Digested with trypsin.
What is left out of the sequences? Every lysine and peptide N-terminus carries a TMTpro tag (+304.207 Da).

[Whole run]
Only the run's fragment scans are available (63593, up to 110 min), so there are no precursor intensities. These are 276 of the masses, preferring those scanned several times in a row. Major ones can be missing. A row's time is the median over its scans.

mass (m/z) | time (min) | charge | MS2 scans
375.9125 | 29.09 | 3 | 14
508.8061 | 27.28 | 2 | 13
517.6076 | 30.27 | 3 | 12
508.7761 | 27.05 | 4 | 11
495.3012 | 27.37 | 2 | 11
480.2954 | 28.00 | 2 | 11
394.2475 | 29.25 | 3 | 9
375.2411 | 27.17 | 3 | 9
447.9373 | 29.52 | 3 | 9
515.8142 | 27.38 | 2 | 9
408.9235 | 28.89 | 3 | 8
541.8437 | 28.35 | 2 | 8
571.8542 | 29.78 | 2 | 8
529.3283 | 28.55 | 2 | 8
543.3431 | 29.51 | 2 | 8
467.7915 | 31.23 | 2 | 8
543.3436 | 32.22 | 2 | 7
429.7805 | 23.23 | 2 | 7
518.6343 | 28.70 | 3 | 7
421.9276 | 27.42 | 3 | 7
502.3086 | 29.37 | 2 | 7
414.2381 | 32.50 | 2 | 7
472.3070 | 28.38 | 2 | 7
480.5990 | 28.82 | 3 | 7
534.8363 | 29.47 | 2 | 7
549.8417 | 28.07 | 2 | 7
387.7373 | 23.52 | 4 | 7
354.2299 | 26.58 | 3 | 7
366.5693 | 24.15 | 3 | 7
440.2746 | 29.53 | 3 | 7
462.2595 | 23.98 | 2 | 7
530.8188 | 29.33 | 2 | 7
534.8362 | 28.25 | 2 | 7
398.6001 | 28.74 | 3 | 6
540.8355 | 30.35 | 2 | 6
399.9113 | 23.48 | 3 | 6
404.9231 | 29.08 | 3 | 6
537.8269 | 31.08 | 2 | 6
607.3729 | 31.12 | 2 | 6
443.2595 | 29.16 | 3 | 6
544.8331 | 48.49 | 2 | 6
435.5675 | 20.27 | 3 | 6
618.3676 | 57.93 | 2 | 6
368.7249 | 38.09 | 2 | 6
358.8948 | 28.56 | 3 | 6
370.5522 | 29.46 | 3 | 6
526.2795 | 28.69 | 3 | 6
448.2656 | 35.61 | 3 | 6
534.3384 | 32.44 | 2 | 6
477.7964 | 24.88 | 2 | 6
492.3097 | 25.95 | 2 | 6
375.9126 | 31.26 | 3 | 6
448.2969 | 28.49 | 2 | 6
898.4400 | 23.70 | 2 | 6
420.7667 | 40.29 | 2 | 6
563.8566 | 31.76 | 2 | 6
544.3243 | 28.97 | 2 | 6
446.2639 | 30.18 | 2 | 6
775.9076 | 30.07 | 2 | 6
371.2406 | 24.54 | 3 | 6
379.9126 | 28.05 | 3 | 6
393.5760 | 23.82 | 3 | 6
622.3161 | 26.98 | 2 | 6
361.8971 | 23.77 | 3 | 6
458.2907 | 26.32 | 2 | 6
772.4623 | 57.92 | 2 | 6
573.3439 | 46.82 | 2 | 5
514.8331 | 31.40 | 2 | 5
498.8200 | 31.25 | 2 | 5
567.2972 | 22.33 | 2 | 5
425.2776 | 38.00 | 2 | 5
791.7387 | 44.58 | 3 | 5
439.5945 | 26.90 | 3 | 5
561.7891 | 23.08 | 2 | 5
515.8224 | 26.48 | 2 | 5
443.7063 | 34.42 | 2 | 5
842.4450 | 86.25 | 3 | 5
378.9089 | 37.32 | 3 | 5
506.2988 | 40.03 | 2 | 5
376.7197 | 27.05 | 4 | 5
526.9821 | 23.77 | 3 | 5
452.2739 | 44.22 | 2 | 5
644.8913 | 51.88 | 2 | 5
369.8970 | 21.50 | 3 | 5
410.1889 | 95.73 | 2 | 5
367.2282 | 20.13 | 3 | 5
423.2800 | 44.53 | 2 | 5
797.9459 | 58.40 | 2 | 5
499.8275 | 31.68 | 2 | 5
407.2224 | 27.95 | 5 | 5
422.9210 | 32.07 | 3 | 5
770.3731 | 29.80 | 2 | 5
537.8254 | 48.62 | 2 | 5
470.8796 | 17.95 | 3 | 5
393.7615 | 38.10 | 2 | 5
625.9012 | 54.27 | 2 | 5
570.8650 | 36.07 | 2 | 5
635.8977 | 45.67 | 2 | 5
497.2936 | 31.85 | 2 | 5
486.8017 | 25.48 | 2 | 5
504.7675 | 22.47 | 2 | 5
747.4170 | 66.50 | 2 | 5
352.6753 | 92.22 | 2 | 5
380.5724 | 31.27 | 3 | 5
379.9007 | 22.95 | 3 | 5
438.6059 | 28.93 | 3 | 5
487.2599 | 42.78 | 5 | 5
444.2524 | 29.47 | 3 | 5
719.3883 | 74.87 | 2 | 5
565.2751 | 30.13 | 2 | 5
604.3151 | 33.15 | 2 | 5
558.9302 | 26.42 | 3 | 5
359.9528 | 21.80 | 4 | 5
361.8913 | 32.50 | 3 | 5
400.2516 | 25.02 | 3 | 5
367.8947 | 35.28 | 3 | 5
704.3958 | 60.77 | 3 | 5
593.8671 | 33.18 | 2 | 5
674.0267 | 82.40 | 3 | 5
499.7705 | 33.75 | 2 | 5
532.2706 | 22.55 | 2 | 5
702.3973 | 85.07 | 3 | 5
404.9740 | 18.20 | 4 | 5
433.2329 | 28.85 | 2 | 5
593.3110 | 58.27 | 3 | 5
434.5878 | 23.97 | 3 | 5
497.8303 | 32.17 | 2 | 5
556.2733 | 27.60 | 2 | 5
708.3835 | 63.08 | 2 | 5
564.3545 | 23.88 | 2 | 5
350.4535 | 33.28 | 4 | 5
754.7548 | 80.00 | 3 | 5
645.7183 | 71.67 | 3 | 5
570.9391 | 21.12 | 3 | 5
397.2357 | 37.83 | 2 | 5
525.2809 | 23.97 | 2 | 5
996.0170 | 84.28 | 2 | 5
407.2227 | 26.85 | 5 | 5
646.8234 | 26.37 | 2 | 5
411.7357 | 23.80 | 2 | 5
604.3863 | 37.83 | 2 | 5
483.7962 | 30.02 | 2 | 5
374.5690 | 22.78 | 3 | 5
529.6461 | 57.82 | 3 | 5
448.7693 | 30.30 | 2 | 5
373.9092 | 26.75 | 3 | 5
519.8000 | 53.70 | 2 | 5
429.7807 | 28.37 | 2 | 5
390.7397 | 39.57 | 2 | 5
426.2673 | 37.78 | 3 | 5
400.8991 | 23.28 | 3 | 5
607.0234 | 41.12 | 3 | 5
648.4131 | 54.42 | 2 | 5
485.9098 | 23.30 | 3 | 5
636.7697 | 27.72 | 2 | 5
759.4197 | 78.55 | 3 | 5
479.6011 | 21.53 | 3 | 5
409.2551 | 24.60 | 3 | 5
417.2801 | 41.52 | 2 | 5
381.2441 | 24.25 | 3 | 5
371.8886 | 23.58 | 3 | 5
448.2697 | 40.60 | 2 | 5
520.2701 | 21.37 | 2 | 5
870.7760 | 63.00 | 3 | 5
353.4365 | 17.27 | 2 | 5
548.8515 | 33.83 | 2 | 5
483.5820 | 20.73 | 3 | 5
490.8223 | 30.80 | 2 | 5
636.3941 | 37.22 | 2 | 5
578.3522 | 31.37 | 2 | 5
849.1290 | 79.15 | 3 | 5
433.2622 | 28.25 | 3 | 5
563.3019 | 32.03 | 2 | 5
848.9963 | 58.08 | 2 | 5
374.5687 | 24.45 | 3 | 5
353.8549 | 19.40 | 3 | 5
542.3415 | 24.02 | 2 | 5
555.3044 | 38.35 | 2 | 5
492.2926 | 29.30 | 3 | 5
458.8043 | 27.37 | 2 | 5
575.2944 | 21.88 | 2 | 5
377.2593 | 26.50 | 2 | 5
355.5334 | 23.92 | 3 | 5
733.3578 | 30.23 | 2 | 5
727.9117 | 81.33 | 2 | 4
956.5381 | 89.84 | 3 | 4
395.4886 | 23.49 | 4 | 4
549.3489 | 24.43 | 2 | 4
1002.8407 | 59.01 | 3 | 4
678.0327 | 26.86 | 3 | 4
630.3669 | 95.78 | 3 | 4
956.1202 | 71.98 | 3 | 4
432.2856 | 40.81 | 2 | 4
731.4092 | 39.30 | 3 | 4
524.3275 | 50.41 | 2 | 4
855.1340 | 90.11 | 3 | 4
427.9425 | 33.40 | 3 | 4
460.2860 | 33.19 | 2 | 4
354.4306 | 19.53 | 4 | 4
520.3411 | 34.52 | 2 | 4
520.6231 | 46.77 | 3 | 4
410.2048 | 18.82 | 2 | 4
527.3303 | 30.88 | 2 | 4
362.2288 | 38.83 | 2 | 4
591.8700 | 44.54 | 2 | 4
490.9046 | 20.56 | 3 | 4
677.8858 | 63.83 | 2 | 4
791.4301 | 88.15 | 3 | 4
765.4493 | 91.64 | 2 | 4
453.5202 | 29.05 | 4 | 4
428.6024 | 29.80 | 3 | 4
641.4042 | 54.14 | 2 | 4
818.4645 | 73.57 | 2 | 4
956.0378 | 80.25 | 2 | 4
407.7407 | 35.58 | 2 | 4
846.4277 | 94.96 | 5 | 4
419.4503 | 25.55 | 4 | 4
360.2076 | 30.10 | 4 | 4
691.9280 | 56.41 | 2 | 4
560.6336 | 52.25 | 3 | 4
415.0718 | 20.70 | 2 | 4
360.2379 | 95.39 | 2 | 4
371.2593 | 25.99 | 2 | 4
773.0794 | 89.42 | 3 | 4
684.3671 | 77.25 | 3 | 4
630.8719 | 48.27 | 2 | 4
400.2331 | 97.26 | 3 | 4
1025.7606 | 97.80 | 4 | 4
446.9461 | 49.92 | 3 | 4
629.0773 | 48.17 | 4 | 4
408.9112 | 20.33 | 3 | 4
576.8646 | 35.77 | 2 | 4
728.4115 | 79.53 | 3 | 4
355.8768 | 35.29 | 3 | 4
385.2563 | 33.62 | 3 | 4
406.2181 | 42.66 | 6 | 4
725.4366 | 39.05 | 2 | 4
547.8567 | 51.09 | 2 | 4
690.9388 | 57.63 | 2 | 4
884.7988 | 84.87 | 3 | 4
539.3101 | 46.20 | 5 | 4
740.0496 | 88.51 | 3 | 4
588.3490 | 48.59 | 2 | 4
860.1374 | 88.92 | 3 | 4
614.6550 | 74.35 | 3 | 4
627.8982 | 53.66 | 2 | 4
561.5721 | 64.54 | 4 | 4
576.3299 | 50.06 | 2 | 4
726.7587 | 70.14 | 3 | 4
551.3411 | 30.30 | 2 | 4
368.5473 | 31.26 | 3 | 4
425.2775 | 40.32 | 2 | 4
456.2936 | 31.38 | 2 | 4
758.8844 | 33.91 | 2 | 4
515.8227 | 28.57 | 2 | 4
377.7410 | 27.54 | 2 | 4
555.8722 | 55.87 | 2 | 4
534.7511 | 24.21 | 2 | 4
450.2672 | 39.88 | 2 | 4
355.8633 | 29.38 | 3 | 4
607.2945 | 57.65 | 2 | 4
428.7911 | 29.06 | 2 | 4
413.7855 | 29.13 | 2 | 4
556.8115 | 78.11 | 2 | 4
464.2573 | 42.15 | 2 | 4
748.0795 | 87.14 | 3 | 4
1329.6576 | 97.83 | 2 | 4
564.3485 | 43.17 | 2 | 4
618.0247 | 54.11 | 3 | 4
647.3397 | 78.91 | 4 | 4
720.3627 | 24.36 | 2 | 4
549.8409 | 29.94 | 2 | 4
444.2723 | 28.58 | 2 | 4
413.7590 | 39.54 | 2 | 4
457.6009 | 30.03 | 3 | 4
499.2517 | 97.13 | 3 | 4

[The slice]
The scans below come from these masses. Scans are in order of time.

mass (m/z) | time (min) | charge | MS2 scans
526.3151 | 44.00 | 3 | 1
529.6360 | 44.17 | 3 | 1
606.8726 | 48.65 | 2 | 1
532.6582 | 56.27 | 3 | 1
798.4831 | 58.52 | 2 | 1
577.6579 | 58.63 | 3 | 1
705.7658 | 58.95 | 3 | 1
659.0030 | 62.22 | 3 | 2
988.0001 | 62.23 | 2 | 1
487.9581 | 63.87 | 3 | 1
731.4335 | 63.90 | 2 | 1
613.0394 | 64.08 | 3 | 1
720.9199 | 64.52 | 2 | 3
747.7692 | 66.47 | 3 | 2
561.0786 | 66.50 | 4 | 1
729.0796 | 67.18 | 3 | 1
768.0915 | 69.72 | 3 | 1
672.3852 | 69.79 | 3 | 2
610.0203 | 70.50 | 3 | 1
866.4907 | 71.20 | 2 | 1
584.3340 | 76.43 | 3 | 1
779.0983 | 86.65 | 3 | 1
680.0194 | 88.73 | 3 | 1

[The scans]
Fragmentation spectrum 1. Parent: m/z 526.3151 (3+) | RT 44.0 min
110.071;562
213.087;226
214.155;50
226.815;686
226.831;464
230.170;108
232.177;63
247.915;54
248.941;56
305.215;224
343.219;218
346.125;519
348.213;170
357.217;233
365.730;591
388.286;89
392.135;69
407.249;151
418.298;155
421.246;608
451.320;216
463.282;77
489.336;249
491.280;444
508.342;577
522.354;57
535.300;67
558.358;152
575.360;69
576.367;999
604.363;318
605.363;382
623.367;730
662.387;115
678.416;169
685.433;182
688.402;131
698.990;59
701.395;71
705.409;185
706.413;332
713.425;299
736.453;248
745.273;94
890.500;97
Peak labels: immonium H 110.071; intact tag 305.215; b(4)-H2O²⁺ 348.213; b(4)²⁺ 357.217; b(1) 418.298; b(5)²⁺ 421.246; y(1) 451.320; b(2) 489.336; y(2) 508.342; b(7)²⁺ 535.300; b(3)-H2O 558.358; b(3) 576.367; y(3) 623.367; a(4) 685.433; b(4) 713.425; y(4) 736.453
Likeliest peptide: IASHQLN[+0.9840]GK
Probability correct: 99%
Alternative assignments: nothing close

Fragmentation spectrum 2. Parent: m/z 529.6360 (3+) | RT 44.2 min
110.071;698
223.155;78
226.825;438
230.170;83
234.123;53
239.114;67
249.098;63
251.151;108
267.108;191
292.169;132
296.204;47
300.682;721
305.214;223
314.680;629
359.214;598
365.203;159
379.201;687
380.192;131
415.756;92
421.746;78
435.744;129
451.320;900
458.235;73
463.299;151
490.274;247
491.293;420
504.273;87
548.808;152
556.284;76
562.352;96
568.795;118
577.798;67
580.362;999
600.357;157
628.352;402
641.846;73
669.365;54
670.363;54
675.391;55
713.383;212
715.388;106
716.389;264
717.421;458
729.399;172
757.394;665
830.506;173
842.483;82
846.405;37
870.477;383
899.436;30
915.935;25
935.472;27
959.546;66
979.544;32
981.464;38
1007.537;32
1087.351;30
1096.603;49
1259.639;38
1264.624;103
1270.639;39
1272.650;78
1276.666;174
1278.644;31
Peak labels: immonium H 110.071; int LH-CO 223.155; int HE-CO 239.114; int HE-H2O 249.098; int LH 251.151; int HE 267.108; intact tag 305.214; b(2)²⁺ 314.680; y(3)²⁺ 359.214; b(3)²⁺ 379.201; int HEL 380.192; y(4)²⁺ 415.756; b(4)²⁺ 435.744; y(1) 451.320; a(1) 463.299; b(1) 491.293; b(5)²⁺ 504.273; y(6)²⁺ 548.808; y(2)-H2O 562.352; b(6)²⁺ 568.795; y(2) 580.362; a(2) 600.357; b(2) 628.352; y(3) 717.421; a(3) 729.399; b(3) 757.394; y(4) 830.506; a(4) 842.483; b(4) 870.477; y(5) 959.546; a(5) 979.544; b(5) 1007.537; y(6) 1096.603
Likeliest peptide: WHELHEK
Probability correct: 99%
Alternative assignments: nothing close

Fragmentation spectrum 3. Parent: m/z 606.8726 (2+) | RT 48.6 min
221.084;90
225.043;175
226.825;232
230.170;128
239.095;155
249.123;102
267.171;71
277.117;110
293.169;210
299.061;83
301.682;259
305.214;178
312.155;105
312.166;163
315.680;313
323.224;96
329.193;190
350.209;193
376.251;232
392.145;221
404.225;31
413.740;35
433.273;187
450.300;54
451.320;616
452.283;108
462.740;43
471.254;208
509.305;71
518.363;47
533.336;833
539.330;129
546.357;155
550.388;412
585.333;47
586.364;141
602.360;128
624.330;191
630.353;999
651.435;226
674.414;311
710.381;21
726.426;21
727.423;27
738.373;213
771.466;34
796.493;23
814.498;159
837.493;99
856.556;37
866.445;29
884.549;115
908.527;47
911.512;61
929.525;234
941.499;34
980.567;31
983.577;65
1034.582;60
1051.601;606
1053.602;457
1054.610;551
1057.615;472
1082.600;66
Peak labels: intact tag 305.214; y(3)-NH3 312.166; y(3) 329.193; b(1) 376.251; b(2) 433.273; a(3) 518.363; y(5) 539.330; b(3) 546.357; b(4) 674.414; b(5) 771.466; y(8) 837.493; a(6) 856.556; b(6) 884.549
Likeliest peptide: AGIQPIPGR
Probability correct: 90%
Alternative assignments: nothing close

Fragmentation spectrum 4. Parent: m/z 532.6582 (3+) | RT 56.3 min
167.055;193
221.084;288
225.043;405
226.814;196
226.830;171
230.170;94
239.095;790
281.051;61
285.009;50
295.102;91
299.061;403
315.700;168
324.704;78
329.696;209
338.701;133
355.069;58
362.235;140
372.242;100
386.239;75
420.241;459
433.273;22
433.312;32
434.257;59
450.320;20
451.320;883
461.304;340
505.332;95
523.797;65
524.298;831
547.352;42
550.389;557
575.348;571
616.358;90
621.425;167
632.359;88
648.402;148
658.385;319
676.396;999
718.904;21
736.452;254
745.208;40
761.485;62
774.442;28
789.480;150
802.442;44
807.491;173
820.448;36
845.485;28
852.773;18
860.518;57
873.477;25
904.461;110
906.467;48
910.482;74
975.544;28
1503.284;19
Peak labels: b(1) 362.235; a(2) 433.312; y(1) 451.320; b(2) 461.304; a(3) 547.352; y(2) 550.389; b(3) 575.348; y(3) 621.425; a(4) 648.402; b(4)-H2O 658.385; b(4) 676.396; y(4) 736.452; a(5) 761.485; b(5) 789.480; y(5) 807.491; b(6) 860.518; b(7) 975.544
Likeliest peptide: GVNTLAN[+0.9840]AVK
Probability correct: 99%
Alternative assignments: nothing close

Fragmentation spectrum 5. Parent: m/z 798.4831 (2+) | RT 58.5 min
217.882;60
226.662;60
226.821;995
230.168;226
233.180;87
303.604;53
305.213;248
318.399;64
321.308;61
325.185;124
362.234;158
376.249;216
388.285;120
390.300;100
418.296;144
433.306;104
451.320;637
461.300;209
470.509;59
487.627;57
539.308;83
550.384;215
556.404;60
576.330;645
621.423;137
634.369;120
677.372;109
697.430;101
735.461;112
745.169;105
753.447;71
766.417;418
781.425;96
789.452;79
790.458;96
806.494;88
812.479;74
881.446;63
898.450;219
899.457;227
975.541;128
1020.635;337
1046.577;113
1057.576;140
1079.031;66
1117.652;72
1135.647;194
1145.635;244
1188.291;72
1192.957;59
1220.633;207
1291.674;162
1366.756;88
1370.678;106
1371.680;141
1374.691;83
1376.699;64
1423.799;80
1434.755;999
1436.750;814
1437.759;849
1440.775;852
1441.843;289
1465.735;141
Same neutral mass as scan 4, in a different charge state, but 2 min later. A modification may sit on another residue here, which would move the fragments between the two sites. The peaks in common include that scan's b(1), b(2), b(7), y(1), y(2) and y(3).
Peak labels: intact tag 305.213; b(1) 362.234; a(2) 433.306; y(1) 451.320; b(2) 461.300; y(2) 550.384; b(3) 576.330; y(3) 621.423; b(4) 677.372; y(4) 735.461; b(5) 790.458; y(5) 806.494; b(7) 975.541; y(7) 1020.635; b(8) 1046.577; y(8)-H2O 1117.652; y(8) 1135.647; b(9) 1145.635
Likeliest peptide: GVN[+0.9840]TLANAVK
Probability correct: 99%
Alternative assignments: nothing close

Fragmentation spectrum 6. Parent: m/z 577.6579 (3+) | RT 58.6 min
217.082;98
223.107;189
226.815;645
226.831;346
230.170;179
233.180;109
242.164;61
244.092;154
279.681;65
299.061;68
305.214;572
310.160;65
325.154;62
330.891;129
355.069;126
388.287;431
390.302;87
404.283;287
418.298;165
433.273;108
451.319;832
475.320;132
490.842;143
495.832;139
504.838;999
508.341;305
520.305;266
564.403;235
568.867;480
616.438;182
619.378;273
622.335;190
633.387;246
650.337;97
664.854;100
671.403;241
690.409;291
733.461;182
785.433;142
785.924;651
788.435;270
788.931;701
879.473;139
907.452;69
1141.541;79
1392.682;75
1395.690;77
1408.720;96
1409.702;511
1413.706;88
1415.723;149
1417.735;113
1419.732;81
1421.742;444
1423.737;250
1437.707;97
Peak labels: y(2) 223.107; intact tag 305.214; a(1) 390.302; b(1) 418.298; b(2) 475.320; b(4)-H2O²⁺ 495.832; b(4)²⁺ 504.838; b(5)²⁺ 568.867; b(6)²⁺ 633.387; b(7)²⁺ 690.409
Likeliest peptide: LGTKQENEGF
Probability correct: 90%
Alternative assignments: nothing close

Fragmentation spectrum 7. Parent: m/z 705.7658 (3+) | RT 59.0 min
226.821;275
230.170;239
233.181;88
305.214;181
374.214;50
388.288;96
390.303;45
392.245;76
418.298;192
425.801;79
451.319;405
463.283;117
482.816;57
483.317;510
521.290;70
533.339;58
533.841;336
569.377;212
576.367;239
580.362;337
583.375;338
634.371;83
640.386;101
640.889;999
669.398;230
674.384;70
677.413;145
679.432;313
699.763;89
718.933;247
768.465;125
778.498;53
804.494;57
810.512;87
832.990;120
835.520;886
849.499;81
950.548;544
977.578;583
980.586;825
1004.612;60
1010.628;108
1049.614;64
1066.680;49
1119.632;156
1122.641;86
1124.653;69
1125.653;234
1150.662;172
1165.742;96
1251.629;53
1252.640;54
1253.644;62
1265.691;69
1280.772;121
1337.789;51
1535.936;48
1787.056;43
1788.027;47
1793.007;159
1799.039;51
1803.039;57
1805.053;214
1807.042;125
Peak labels: intact tag 305.214; a(1) 390.303; b(1) 418.298; b(2)²⁺ 425.801; y(1) 451.319; b(3)²⁺ 483.317; b(4)²⁺ 533.841; y(2) 580.362; b(5)²⁺ 583.375; y(3) 679.432; precursor-NH3³⁺ 699.763; y(4) 778.498; y(5) 835.520; b(4) 1066.680; b(5) 1165.742
Likeliest peptide: LKDTVNGVVEK at M+1
Probability correct: 90%
Alternative assignments: nothing close

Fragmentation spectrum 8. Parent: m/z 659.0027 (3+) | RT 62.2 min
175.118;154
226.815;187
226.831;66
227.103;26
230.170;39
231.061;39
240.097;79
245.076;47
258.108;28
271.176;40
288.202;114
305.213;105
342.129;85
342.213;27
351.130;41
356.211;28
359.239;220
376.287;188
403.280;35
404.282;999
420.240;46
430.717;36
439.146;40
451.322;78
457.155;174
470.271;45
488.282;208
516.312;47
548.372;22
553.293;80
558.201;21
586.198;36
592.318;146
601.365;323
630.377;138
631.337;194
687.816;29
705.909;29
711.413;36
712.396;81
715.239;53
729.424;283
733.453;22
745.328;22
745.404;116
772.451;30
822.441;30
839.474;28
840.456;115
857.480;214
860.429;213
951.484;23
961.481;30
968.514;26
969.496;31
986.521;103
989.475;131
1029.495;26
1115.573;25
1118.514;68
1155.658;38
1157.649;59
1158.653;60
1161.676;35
Peak labels: y(1) 175.118; int PE 227.103; int DD 231.061; int EQ-H2O 240.097; int ED 245.076; int EQ 258.108; y(2)-NH3 271.176; y(2) 288.202; intact tag 305.213; int PED 342.129; y(3)-NH3 342.213; y(6)-H2O²⁺ 356.211; y(3) 359.239; a(1) 376.287; b(1) 404.282; y(7)-H2O²⁺ 420.240; int PEDD 457.155; y(4)-H2O 470.271; y(4) 488.282; int PEDDE 586.198; y(5) 601.365; b(3) 630.377; y(6)-H2O 711.413; y(6)-NH3 712.396; int PEDDEE 715.239; y(6) 729.424; b(4) 745.404; y(7)-H2O 839.474; y(7)-NH3 840.456; y(7) 857.480; b(5) 860.429; a(6) 961.481; y(8)-H2O 968.514; y(8)-NH3 969.496; y(8) 986.521; b(6) 989.475; y(9) 1115.573; b(7) 1118.514
Likeliest peptide: VPEDDEEQQLEALR
Probability correct: 99%
Alternative assignments: nothing close

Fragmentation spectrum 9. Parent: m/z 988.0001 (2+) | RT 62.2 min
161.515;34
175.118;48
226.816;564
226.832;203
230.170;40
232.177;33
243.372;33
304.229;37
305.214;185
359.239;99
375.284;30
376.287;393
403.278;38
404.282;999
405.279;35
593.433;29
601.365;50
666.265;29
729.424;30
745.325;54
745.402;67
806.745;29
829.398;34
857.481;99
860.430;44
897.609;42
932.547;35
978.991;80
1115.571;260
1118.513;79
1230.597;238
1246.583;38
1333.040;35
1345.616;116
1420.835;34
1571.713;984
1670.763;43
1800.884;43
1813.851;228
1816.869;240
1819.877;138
Same neutral mass as scan 8, at another charge and at about the same time. The peaks in common include scan 8's b(5), b(7), y(1), y(3), y(5), y(6), y(7) and y(9).
Peak labels: y(1) 175.118; intact tag 305.214; y(3) 359.239; a(1) 376.287; b(1) 404.282; y(5) 601.365; y(6) 729.424; b(4) 745.402; y(7) 857.481; b(5) 860.430; precursor-H2O²⁺ 978.991; y(9) 1115.571; b(7) 1118.513; y(10) 1230.597; b(8) 1246.583; y(11) 1345.616; y(13) 1571.713; b(12)-NH3 1670.763; b(13) 1800.884
Likeliest peptide: VPEDDEEQQLEALR
Probability correct: 99%
Alternative assignments: nothing close

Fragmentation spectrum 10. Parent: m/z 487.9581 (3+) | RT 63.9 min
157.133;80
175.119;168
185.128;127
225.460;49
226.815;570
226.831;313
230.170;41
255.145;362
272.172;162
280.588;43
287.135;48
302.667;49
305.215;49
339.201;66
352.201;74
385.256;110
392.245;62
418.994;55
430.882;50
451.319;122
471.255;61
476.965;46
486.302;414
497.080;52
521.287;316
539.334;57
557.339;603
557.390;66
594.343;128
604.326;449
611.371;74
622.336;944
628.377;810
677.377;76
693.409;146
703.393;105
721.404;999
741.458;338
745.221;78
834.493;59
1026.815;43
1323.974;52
Peak labels: int IA-CO 157.133; y(1) 175.119; int IA 185.128; y(2)-NH3 255.145; y(2) 272.172; intact tag 305.215; y(3) 385.256; b(1) 392.245; y(4) 486.302; b(2) 521.287; y(5)-H2O 539.334; y(5) 557.339; a(3) 594.343; b(3)-H2O 604.326; b(3) 622.336; y(6) 628.377; a(4) 693.409; b(4)-H2O 703.393; b(4) 721.404; y(7) 741.458; b(5) 834.493
Likeliest peptide: SETVIAATLPR
Probability correct: 99%
Alternative assignments: nothing close

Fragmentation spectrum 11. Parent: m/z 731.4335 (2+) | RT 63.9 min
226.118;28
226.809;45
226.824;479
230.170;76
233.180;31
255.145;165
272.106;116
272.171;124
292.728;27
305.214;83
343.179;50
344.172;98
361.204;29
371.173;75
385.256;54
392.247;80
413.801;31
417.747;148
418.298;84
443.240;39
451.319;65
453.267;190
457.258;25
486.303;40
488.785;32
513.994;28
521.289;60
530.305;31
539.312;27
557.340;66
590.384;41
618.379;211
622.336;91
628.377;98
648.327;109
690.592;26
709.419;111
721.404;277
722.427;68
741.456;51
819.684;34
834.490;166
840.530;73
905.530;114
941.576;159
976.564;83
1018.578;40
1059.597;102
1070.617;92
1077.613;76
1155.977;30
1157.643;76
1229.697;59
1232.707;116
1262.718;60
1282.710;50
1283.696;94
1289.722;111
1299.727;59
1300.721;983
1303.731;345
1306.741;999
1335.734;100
Same neutral mass as scan 10, in a different charge state and at about the same time. The peaks in common include scan 10's b(4), b(5), y(2), y(3), y(4), y(5), y(6) and y(7).
Peak labels: y(2)-NH3 255.145; y(2) 272.171; intact tag 305.214; y(3) 385.256; b(1) 392.247; y(4) 486.303; b(2) 521.289; y(5) 557.340; b(3) 622.336; y(6) 628.377; b(4) 721.404; precursor-H2O²⁺ 722.427; y(7) 741.456; b(5) 834.490; y(8) 840.530; b(6) 905.530; y(9) 941.576; b(7) 976.564; b(8)-H2O 1059.597; y(10) 1070.617; b(8) 1077.613
Likeliest peptide: SETVIAATLPR
Probability correct: 99%
Alternative assignments: nothing close

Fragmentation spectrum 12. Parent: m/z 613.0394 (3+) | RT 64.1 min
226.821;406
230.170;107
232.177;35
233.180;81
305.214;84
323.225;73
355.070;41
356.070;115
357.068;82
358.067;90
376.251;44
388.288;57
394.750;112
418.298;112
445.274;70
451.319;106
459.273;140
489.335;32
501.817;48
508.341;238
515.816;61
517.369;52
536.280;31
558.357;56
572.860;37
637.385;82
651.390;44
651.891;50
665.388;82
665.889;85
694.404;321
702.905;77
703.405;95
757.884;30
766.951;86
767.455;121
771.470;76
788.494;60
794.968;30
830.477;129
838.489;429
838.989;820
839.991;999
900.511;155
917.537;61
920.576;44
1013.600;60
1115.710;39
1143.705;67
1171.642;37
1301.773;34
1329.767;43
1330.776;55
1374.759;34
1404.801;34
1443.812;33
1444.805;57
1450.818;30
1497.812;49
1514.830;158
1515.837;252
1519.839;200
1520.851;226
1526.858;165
Peak labels: intact tag 305.214; b(4)²⁺ 394.750; b(1) 418.298; y(1) 451.319; b(5)²⁺ 459.273; y(2) 508.341; b(6)²⁺ 515.816; b(2) 517.369; y(3) 637.385; b(9)²⁺ 665.388; b(9)²⁺ M+1 665.889; y(4) 694.404; b(4)-NH3 771.470; b(4) 788.494; b(5)-NH3 900.511; b(5) 917.537; y(6) 920.576; b(6)-NH3 1013.600; a(7) 1115.710; b(7) 1143.705; a(9) 1301.773; b(9) 1329.767; b(9) M+1 1330.776
Likeliest peptide: IVRDELLGEGK
Probability correct: 99%
Alternative assignments: nothing close

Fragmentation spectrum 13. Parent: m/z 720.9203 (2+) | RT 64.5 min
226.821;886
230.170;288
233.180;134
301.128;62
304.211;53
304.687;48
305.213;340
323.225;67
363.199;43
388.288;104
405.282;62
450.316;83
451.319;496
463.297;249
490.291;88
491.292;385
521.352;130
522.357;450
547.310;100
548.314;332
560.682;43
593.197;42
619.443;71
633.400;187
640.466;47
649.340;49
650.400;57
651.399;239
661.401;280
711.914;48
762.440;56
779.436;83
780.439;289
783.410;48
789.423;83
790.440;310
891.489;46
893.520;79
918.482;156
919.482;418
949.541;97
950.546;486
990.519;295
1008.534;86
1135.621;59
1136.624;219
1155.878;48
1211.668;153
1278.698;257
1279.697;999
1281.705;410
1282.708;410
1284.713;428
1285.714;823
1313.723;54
Peak labels: intact tag 305.213; y(1) 451.319; a(1) 463.297; b(1) 491.292; y(2) 522.357; b(2) 548.314; a(3) 633.400; y(3) 651.399; b(3) 661.401; precursor-H2O²⁺ 711.914; a(4) 762.440; y(4) 780.439; b(4) 790.440; a(5) 891.489; y(5) 893.520; b(5) 919.482; y(6) 950.546; b(6) 990.519
Likeliest peptide: WGIEEAK
Probability correct: 99%
Alternative assignments: nothing close

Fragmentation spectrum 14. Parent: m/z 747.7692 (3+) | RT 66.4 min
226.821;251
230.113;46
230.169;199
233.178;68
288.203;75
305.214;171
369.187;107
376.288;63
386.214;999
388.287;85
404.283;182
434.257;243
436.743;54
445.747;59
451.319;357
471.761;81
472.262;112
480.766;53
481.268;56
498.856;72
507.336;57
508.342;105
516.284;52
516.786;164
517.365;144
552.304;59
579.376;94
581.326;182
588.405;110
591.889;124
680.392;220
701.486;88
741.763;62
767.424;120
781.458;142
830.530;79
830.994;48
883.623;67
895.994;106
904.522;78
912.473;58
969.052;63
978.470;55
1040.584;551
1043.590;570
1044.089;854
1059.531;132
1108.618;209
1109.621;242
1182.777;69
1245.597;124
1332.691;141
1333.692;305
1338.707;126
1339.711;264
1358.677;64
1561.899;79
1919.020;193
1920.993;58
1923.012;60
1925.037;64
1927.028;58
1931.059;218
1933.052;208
Peak labels: intact tag 305.214; b(1) 434.257; y(1) 451.319; y(3)²⁺ 498.856; b(2) 581.326; y(5)²⁺ 591.889; b(3) 680.392; precursor-H2O³⁺ 741.763; b(4) 767.424; y(8)²⁺ 781.458; y(9)²⁺ 830.994; y(2) 883.623; b(10)²⁺ 895.994; y(10)²⁺ 904.522; b(5)-H2O 912.473; b(6) 1059.531; y(5) 1182.777; b(8) 1245.597; b(9) 1358.677; y(8) 1561.899
Likeliest peptide: EFVSYEGELKK
Probability correct: 99%
Alternative assignments: nothing close
Apparently also in the isolation window: VIAIEYDPNR, 2+, precursor 747.42. Ions: y(3) 386.214; b(2) 517.365; b(3) 588.405; b(4) 701.486; b(5) 830.530; b(7) 1108.618

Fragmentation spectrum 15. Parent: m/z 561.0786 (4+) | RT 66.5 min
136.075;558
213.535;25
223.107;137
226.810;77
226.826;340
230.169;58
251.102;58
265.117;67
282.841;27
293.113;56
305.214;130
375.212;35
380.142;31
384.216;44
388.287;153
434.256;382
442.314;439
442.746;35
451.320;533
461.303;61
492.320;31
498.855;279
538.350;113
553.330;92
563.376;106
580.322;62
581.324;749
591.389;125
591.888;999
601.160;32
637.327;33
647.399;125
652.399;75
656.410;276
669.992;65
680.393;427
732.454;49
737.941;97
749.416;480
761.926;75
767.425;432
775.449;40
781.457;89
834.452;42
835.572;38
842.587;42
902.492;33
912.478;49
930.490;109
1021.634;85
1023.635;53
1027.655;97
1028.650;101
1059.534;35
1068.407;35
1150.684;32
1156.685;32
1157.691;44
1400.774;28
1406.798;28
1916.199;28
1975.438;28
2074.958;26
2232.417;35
The same neutral mass as scan 14, in a different charge state and at about the same time. Shared peaks include scan 14's b(2), b(3), b(4), b(6), y(1), y(3)²⁺, y(5)²⁺ and y(8)²⁺.
Peak labels: immonium Y 136.075; int SY-CO 223.107; int SY 251.102; int YE-CO 265.117; int YE 293.113; intact tag 305.214; b(1) 434.256; y(2)²⁺ 442.314; y(1) 451.320; y(3)²⁺ 498.855; a(2) 553.330; y(4)²⁺ 563.376; b(2) 581.324; y(5)²⁺ 591.888; y(6)-H2O²⁺ 647.399; a(3) 652.399; y(6)²⁺ 656.410; b(3) 680.393; int GELK 732.454; y(7)²⁺ 737.941; b(4)-H2O 749.416; b(4) 767.425; y(8)²⁺ 781.457; a(5) 902.492; b(5)-H2O 912.478; b(5) 930.490; b(6) 1059.534
Likeliest peptide: EFVSYEGELKK
Probability correct: 99%
Alternative assignments: nothing close

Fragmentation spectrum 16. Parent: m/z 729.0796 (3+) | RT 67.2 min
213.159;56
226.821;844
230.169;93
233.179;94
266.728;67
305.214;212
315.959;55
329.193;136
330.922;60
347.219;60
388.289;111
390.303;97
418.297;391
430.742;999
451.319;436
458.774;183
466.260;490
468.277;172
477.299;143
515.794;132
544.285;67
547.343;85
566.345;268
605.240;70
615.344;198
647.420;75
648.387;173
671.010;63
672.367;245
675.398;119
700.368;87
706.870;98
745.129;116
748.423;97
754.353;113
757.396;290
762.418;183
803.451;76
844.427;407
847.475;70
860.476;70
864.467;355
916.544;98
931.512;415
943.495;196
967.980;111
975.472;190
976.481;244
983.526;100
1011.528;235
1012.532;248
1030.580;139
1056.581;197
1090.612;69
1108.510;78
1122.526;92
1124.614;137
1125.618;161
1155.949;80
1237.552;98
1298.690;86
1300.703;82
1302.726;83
Peak labels: intact tag 305.214; y(3) 329.193; a(1) 390.303; b(1) 418.297; y(5) 544.285; b(2) 547.343; b(3) 675.398; y(7) 700.368; y(8) 757.396; b(4) 803.451; y(9) 844.427; b(5) 860.476; b(6) 931.512; y(10) 943.495; b(7) 1030.580; y(11) 1056.581
Likeliest peptide: LEQQGAVVLVSGGVQSPGR
Probability correct: 99%
Alternative assignments: nothing close

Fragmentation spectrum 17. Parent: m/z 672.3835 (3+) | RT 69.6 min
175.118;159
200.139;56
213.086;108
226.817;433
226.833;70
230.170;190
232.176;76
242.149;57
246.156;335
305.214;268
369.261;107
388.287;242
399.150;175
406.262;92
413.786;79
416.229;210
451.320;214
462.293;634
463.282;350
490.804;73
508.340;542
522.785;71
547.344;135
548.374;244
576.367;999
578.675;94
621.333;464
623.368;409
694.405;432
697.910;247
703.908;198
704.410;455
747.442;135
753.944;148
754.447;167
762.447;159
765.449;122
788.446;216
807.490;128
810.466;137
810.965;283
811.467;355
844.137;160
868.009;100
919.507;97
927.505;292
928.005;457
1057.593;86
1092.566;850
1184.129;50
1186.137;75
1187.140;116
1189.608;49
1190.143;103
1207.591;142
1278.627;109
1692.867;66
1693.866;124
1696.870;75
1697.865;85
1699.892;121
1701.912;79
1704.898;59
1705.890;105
Peak labels: y(1) 175.118; y(2) 246.156; intact tag 305.214; b(1)²⁺ 369.261; b(3)²⁺ 462.293; b(4)²⁺ 490.804; b(5)²⁺ 547.344; y(5) 621.333; b(8)²⁺ 697.910; b(9)²⁺ 747.442; y(10) 1092.566; y(11) 1207.591; y(12) 1278.627
Likeliest peptide: KAN[+0.9840]GLVSDVFEAR
Probability correct: 99%
Alternative assignments: nothing close

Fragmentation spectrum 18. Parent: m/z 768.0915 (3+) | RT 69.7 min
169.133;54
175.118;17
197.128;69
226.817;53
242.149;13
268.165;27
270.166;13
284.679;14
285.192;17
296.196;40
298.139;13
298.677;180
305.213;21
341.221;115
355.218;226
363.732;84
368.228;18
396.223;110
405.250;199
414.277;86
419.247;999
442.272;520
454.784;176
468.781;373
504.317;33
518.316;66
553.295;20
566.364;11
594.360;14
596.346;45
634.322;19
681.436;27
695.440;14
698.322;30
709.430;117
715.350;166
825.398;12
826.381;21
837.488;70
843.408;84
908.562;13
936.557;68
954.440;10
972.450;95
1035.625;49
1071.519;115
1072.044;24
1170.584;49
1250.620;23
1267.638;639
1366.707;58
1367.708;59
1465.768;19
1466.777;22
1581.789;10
Peak labels: int VP-CO 169.133; y(1) 175.118; int VP 197.128; int LQ 242.149; int PGL 268.165; b(2)²⁺ 270.166; int VVP 296.196; int PEA 298.139; b(3)²⁺ 298.677; intact tag 305.213; b(4)²⁺ 355.218; int PGLQ 396.223; a(1) 414.277; b(5)²⁺ 419.247; b(1) 442.272; b(6)²⁺ 468.781; b(7)²⁺ 518.316; int PVVEQ 553.295; int PGLQVV 594.360; b(3) 596.346; y(11)²⁺ 634.322; a(4) 681.436; y(6)-NH3 698.322; b(4) 709.430; y(6) 715.350; y(7)-H2O 825.398; y(7)-NH3 826.381; b(5) 837.488; y(7) 843.408; a(6) 908.562; b(6) 936.557; y(8)-H2O 954.440; y(8) 972.450; b(7) 1035.625; y(9) 1071.519; y(10) 1170.584; y(11)-NH3 1250.620; y(11) 1267.638; y(12) 1366.707; y(12) M+1 1367.708; y(13) 1465.768; y(13) M+1 1466.777
Likeliest peptide: HPGLQVVPVVEQPEAGWR
Probability correct: 99%
Alternative assignments: nothing close

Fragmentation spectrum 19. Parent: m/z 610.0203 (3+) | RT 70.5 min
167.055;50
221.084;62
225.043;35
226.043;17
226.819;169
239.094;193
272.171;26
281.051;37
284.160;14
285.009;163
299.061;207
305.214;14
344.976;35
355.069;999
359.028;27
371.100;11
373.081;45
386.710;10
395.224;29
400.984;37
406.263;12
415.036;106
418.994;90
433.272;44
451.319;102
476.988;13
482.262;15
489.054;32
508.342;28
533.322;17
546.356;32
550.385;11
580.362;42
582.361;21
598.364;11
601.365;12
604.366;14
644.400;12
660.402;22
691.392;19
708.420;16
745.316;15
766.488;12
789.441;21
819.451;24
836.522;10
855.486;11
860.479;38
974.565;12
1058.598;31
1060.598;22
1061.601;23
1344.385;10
Peak labels: intact tag 305.214; b(1) 433.272; y(1) 451.319; b(2) 546.356; y(2) 580.362; b(3) 660.402; y(3)-NH3 691.392; y(3) 708.420; b(4) 789.441; y(4) 855.486; b(5) 860.479
Likeliest peptide: QLNEALFQEK
Probability correct: 90%
Alternative assignments: nothing close

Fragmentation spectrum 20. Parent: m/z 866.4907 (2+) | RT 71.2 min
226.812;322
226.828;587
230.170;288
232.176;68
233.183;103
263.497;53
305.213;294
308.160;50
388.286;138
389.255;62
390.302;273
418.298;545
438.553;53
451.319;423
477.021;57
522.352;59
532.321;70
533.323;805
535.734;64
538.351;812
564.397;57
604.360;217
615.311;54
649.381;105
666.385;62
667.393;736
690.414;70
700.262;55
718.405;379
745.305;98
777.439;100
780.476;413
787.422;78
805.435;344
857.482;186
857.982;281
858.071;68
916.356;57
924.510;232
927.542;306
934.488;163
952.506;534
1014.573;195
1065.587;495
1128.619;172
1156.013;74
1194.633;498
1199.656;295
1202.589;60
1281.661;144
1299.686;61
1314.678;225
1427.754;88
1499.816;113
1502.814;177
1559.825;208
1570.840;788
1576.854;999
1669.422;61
Peak labels: intact tag 305.213; a(1) 390.302; b(1) 418.298; y(1) 451.319; b(2) 533.323; y(2) 538.351; b(3) 604.360; y(3)-H2O 649.381; y(3) 667.393; a(4) 690.414; b(4) 718.405; a(5) 777.439; y(4) 780.476; b(5)-H2O 787.422; b(5) 805.435; precursor-H2O²⁺ 857.482; precursor-NH3²⁺ 857.982; a(6) 924.510; y(5) 927.542; b(6)-H2O 934.488; b(6) 952.506; y(6) 1014.573; b(7) 1065.587; y(7) 1128.619; b(8) 1194.633; y(8) 1199.656; b(9) 1281.661; y(9) 1314.678
Likeliest peptide: LDANSFIESK
Probability correct: 99%
Alternative assignments: nothing close

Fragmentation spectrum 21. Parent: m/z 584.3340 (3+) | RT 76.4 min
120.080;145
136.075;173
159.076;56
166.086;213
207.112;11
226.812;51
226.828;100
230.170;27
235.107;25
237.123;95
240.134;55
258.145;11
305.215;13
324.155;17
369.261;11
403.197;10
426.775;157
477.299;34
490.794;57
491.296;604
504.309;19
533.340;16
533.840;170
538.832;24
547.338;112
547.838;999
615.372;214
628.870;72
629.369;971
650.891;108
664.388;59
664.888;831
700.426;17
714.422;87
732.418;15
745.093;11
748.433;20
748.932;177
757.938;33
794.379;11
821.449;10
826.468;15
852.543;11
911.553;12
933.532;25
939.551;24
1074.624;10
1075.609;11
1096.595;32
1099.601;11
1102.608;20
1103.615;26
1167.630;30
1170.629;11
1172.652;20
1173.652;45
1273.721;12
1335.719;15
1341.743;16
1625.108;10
Peak labels: immonium F 120.080; immonium Y 136.075; int SA 159.076; y(1) 166.086; int YA-CO 207.112; int YA 235.107; y(2) 237.123; int AVS-H2O 240.134; int AVS 258.145; intact tag 305.215; y(3) 324.155; b(1)²⁺ 369.261; b(2)²⁺ 426.775; b(3)²⁺ 491.296; b(4)-H2O²⁺ 538.832; b(4)²⁺ 547.838; b(5)²⁺ 629.369; b(6)²⁺ 664.888; b(7)²⁺ 714.422; b(8)-H2O²⁺ 748.932; b(8)²⁺ 757.938; b(2) 852.543
Likeliest peptide: KDEIYAVSAF
Probability correct: 99%
Alternative assignments: nothing close

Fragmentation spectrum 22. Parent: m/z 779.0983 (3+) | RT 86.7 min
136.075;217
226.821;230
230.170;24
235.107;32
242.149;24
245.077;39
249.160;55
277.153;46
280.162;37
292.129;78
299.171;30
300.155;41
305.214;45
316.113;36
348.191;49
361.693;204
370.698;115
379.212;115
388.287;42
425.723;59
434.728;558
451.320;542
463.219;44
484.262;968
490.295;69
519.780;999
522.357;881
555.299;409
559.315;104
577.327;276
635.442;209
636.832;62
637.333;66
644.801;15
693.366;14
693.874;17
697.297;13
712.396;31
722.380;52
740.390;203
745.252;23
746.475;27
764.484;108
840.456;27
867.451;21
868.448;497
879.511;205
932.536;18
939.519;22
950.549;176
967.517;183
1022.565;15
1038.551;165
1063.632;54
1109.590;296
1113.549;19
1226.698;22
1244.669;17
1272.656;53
Peak labels: immonium Y 136.075; int AY 235.107; int VAA 242.149; int DE 245.077; int YL-CO 249.160; int YL 277.153; int YQ 292.129; int QVA 299.171; int LAD 300.155; intact tag 305.214; int ADE 316.113; int AYL 348.191; y(1) 451.320; int YLAD 463.219; b(2) 490.295; y(2) 522.357; b(3)-H2O 559.315; b(3) 577.327; y(3) 635.442; a(4) 712.396; b(4)-H2O 722.380; b(4) 740.390; y(4)-H2O 746.475; y(4) 764.484; a(5) 840.456; b(5) 868.448; y(5) 879.511; y(6)-H2O 932.536; a(6) 939.519; y(6) 950.549; b(6) 967.517; b(7) 1038.551; y(7) 1063.632; b(8) 1109.590; y(8) 1226.698; a(9) 1244.669; b(9) 1272.656
Likeliest peptide: NASYQVAAYLADEIAK
Probability correct: 99%
Alternative assignments: nothing close

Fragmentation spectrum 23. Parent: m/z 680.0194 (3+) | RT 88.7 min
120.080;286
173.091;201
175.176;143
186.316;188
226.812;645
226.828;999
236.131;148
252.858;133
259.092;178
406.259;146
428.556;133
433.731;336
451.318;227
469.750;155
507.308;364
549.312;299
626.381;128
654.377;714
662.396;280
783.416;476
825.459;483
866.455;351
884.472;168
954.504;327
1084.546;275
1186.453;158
Peak labels: immonium F 120.080; int TA 173.091; int EE 259.092; b(1) 406.259; b(2) 507.308; y(4) 549.312; a(3) 626.381; b(3) 654.377; y(5) 662.396; b(4) 783.416; y(6) 825.459; b(5)-H2O 866.455; b(5) 884.472; y(7) 954.504; b(7) 1084.546
Likeliest peptide: TTFETAEEYLNFIR
Probability correct: 99%
Alternative assignments: nothing close

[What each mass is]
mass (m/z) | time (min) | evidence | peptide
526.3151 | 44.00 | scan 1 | IASHQLN[+0.9840]GK
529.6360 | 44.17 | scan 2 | WHELHEK
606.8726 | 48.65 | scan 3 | AGIQPIPGR
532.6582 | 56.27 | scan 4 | GVNTLAN[+0.9840]AVK
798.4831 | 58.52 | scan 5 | GVN[+0.9840]TLANAVK
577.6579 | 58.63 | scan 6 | LGTKQENEGF
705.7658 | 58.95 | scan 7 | LKDTVNGVVEK at M+1
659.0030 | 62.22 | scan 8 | VPEDDEEQQLEALR
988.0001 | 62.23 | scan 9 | VPEDDEEQQLEALR
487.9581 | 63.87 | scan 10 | SETVIAATLPR
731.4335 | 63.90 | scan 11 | SETVIAATLPR
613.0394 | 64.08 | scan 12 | IVRDELLGEGK
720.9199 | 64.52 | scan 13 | WGIEEAK
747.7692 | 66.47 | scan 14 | EFVSYEGELKK
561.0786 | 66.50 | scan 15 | EFVSYEGELKK
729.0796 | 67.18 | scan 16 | LEQQGAVVLVSGGVQSPGR
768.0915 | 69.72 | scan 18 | HPGLQVVPVVEQPEAGWR
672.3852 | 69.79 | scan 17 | KAN[+0.9840]GLVSDVFEAR
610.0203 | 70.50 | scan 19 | QLNEALFQEK
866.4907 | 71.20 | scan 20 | LDANSFIESK
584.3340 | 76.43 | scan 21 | KDEIYAVSAF
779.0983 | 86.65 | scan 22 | NASYQVAAYLADEIAK
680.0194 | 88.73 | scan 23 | TTFETAEEYLNFIR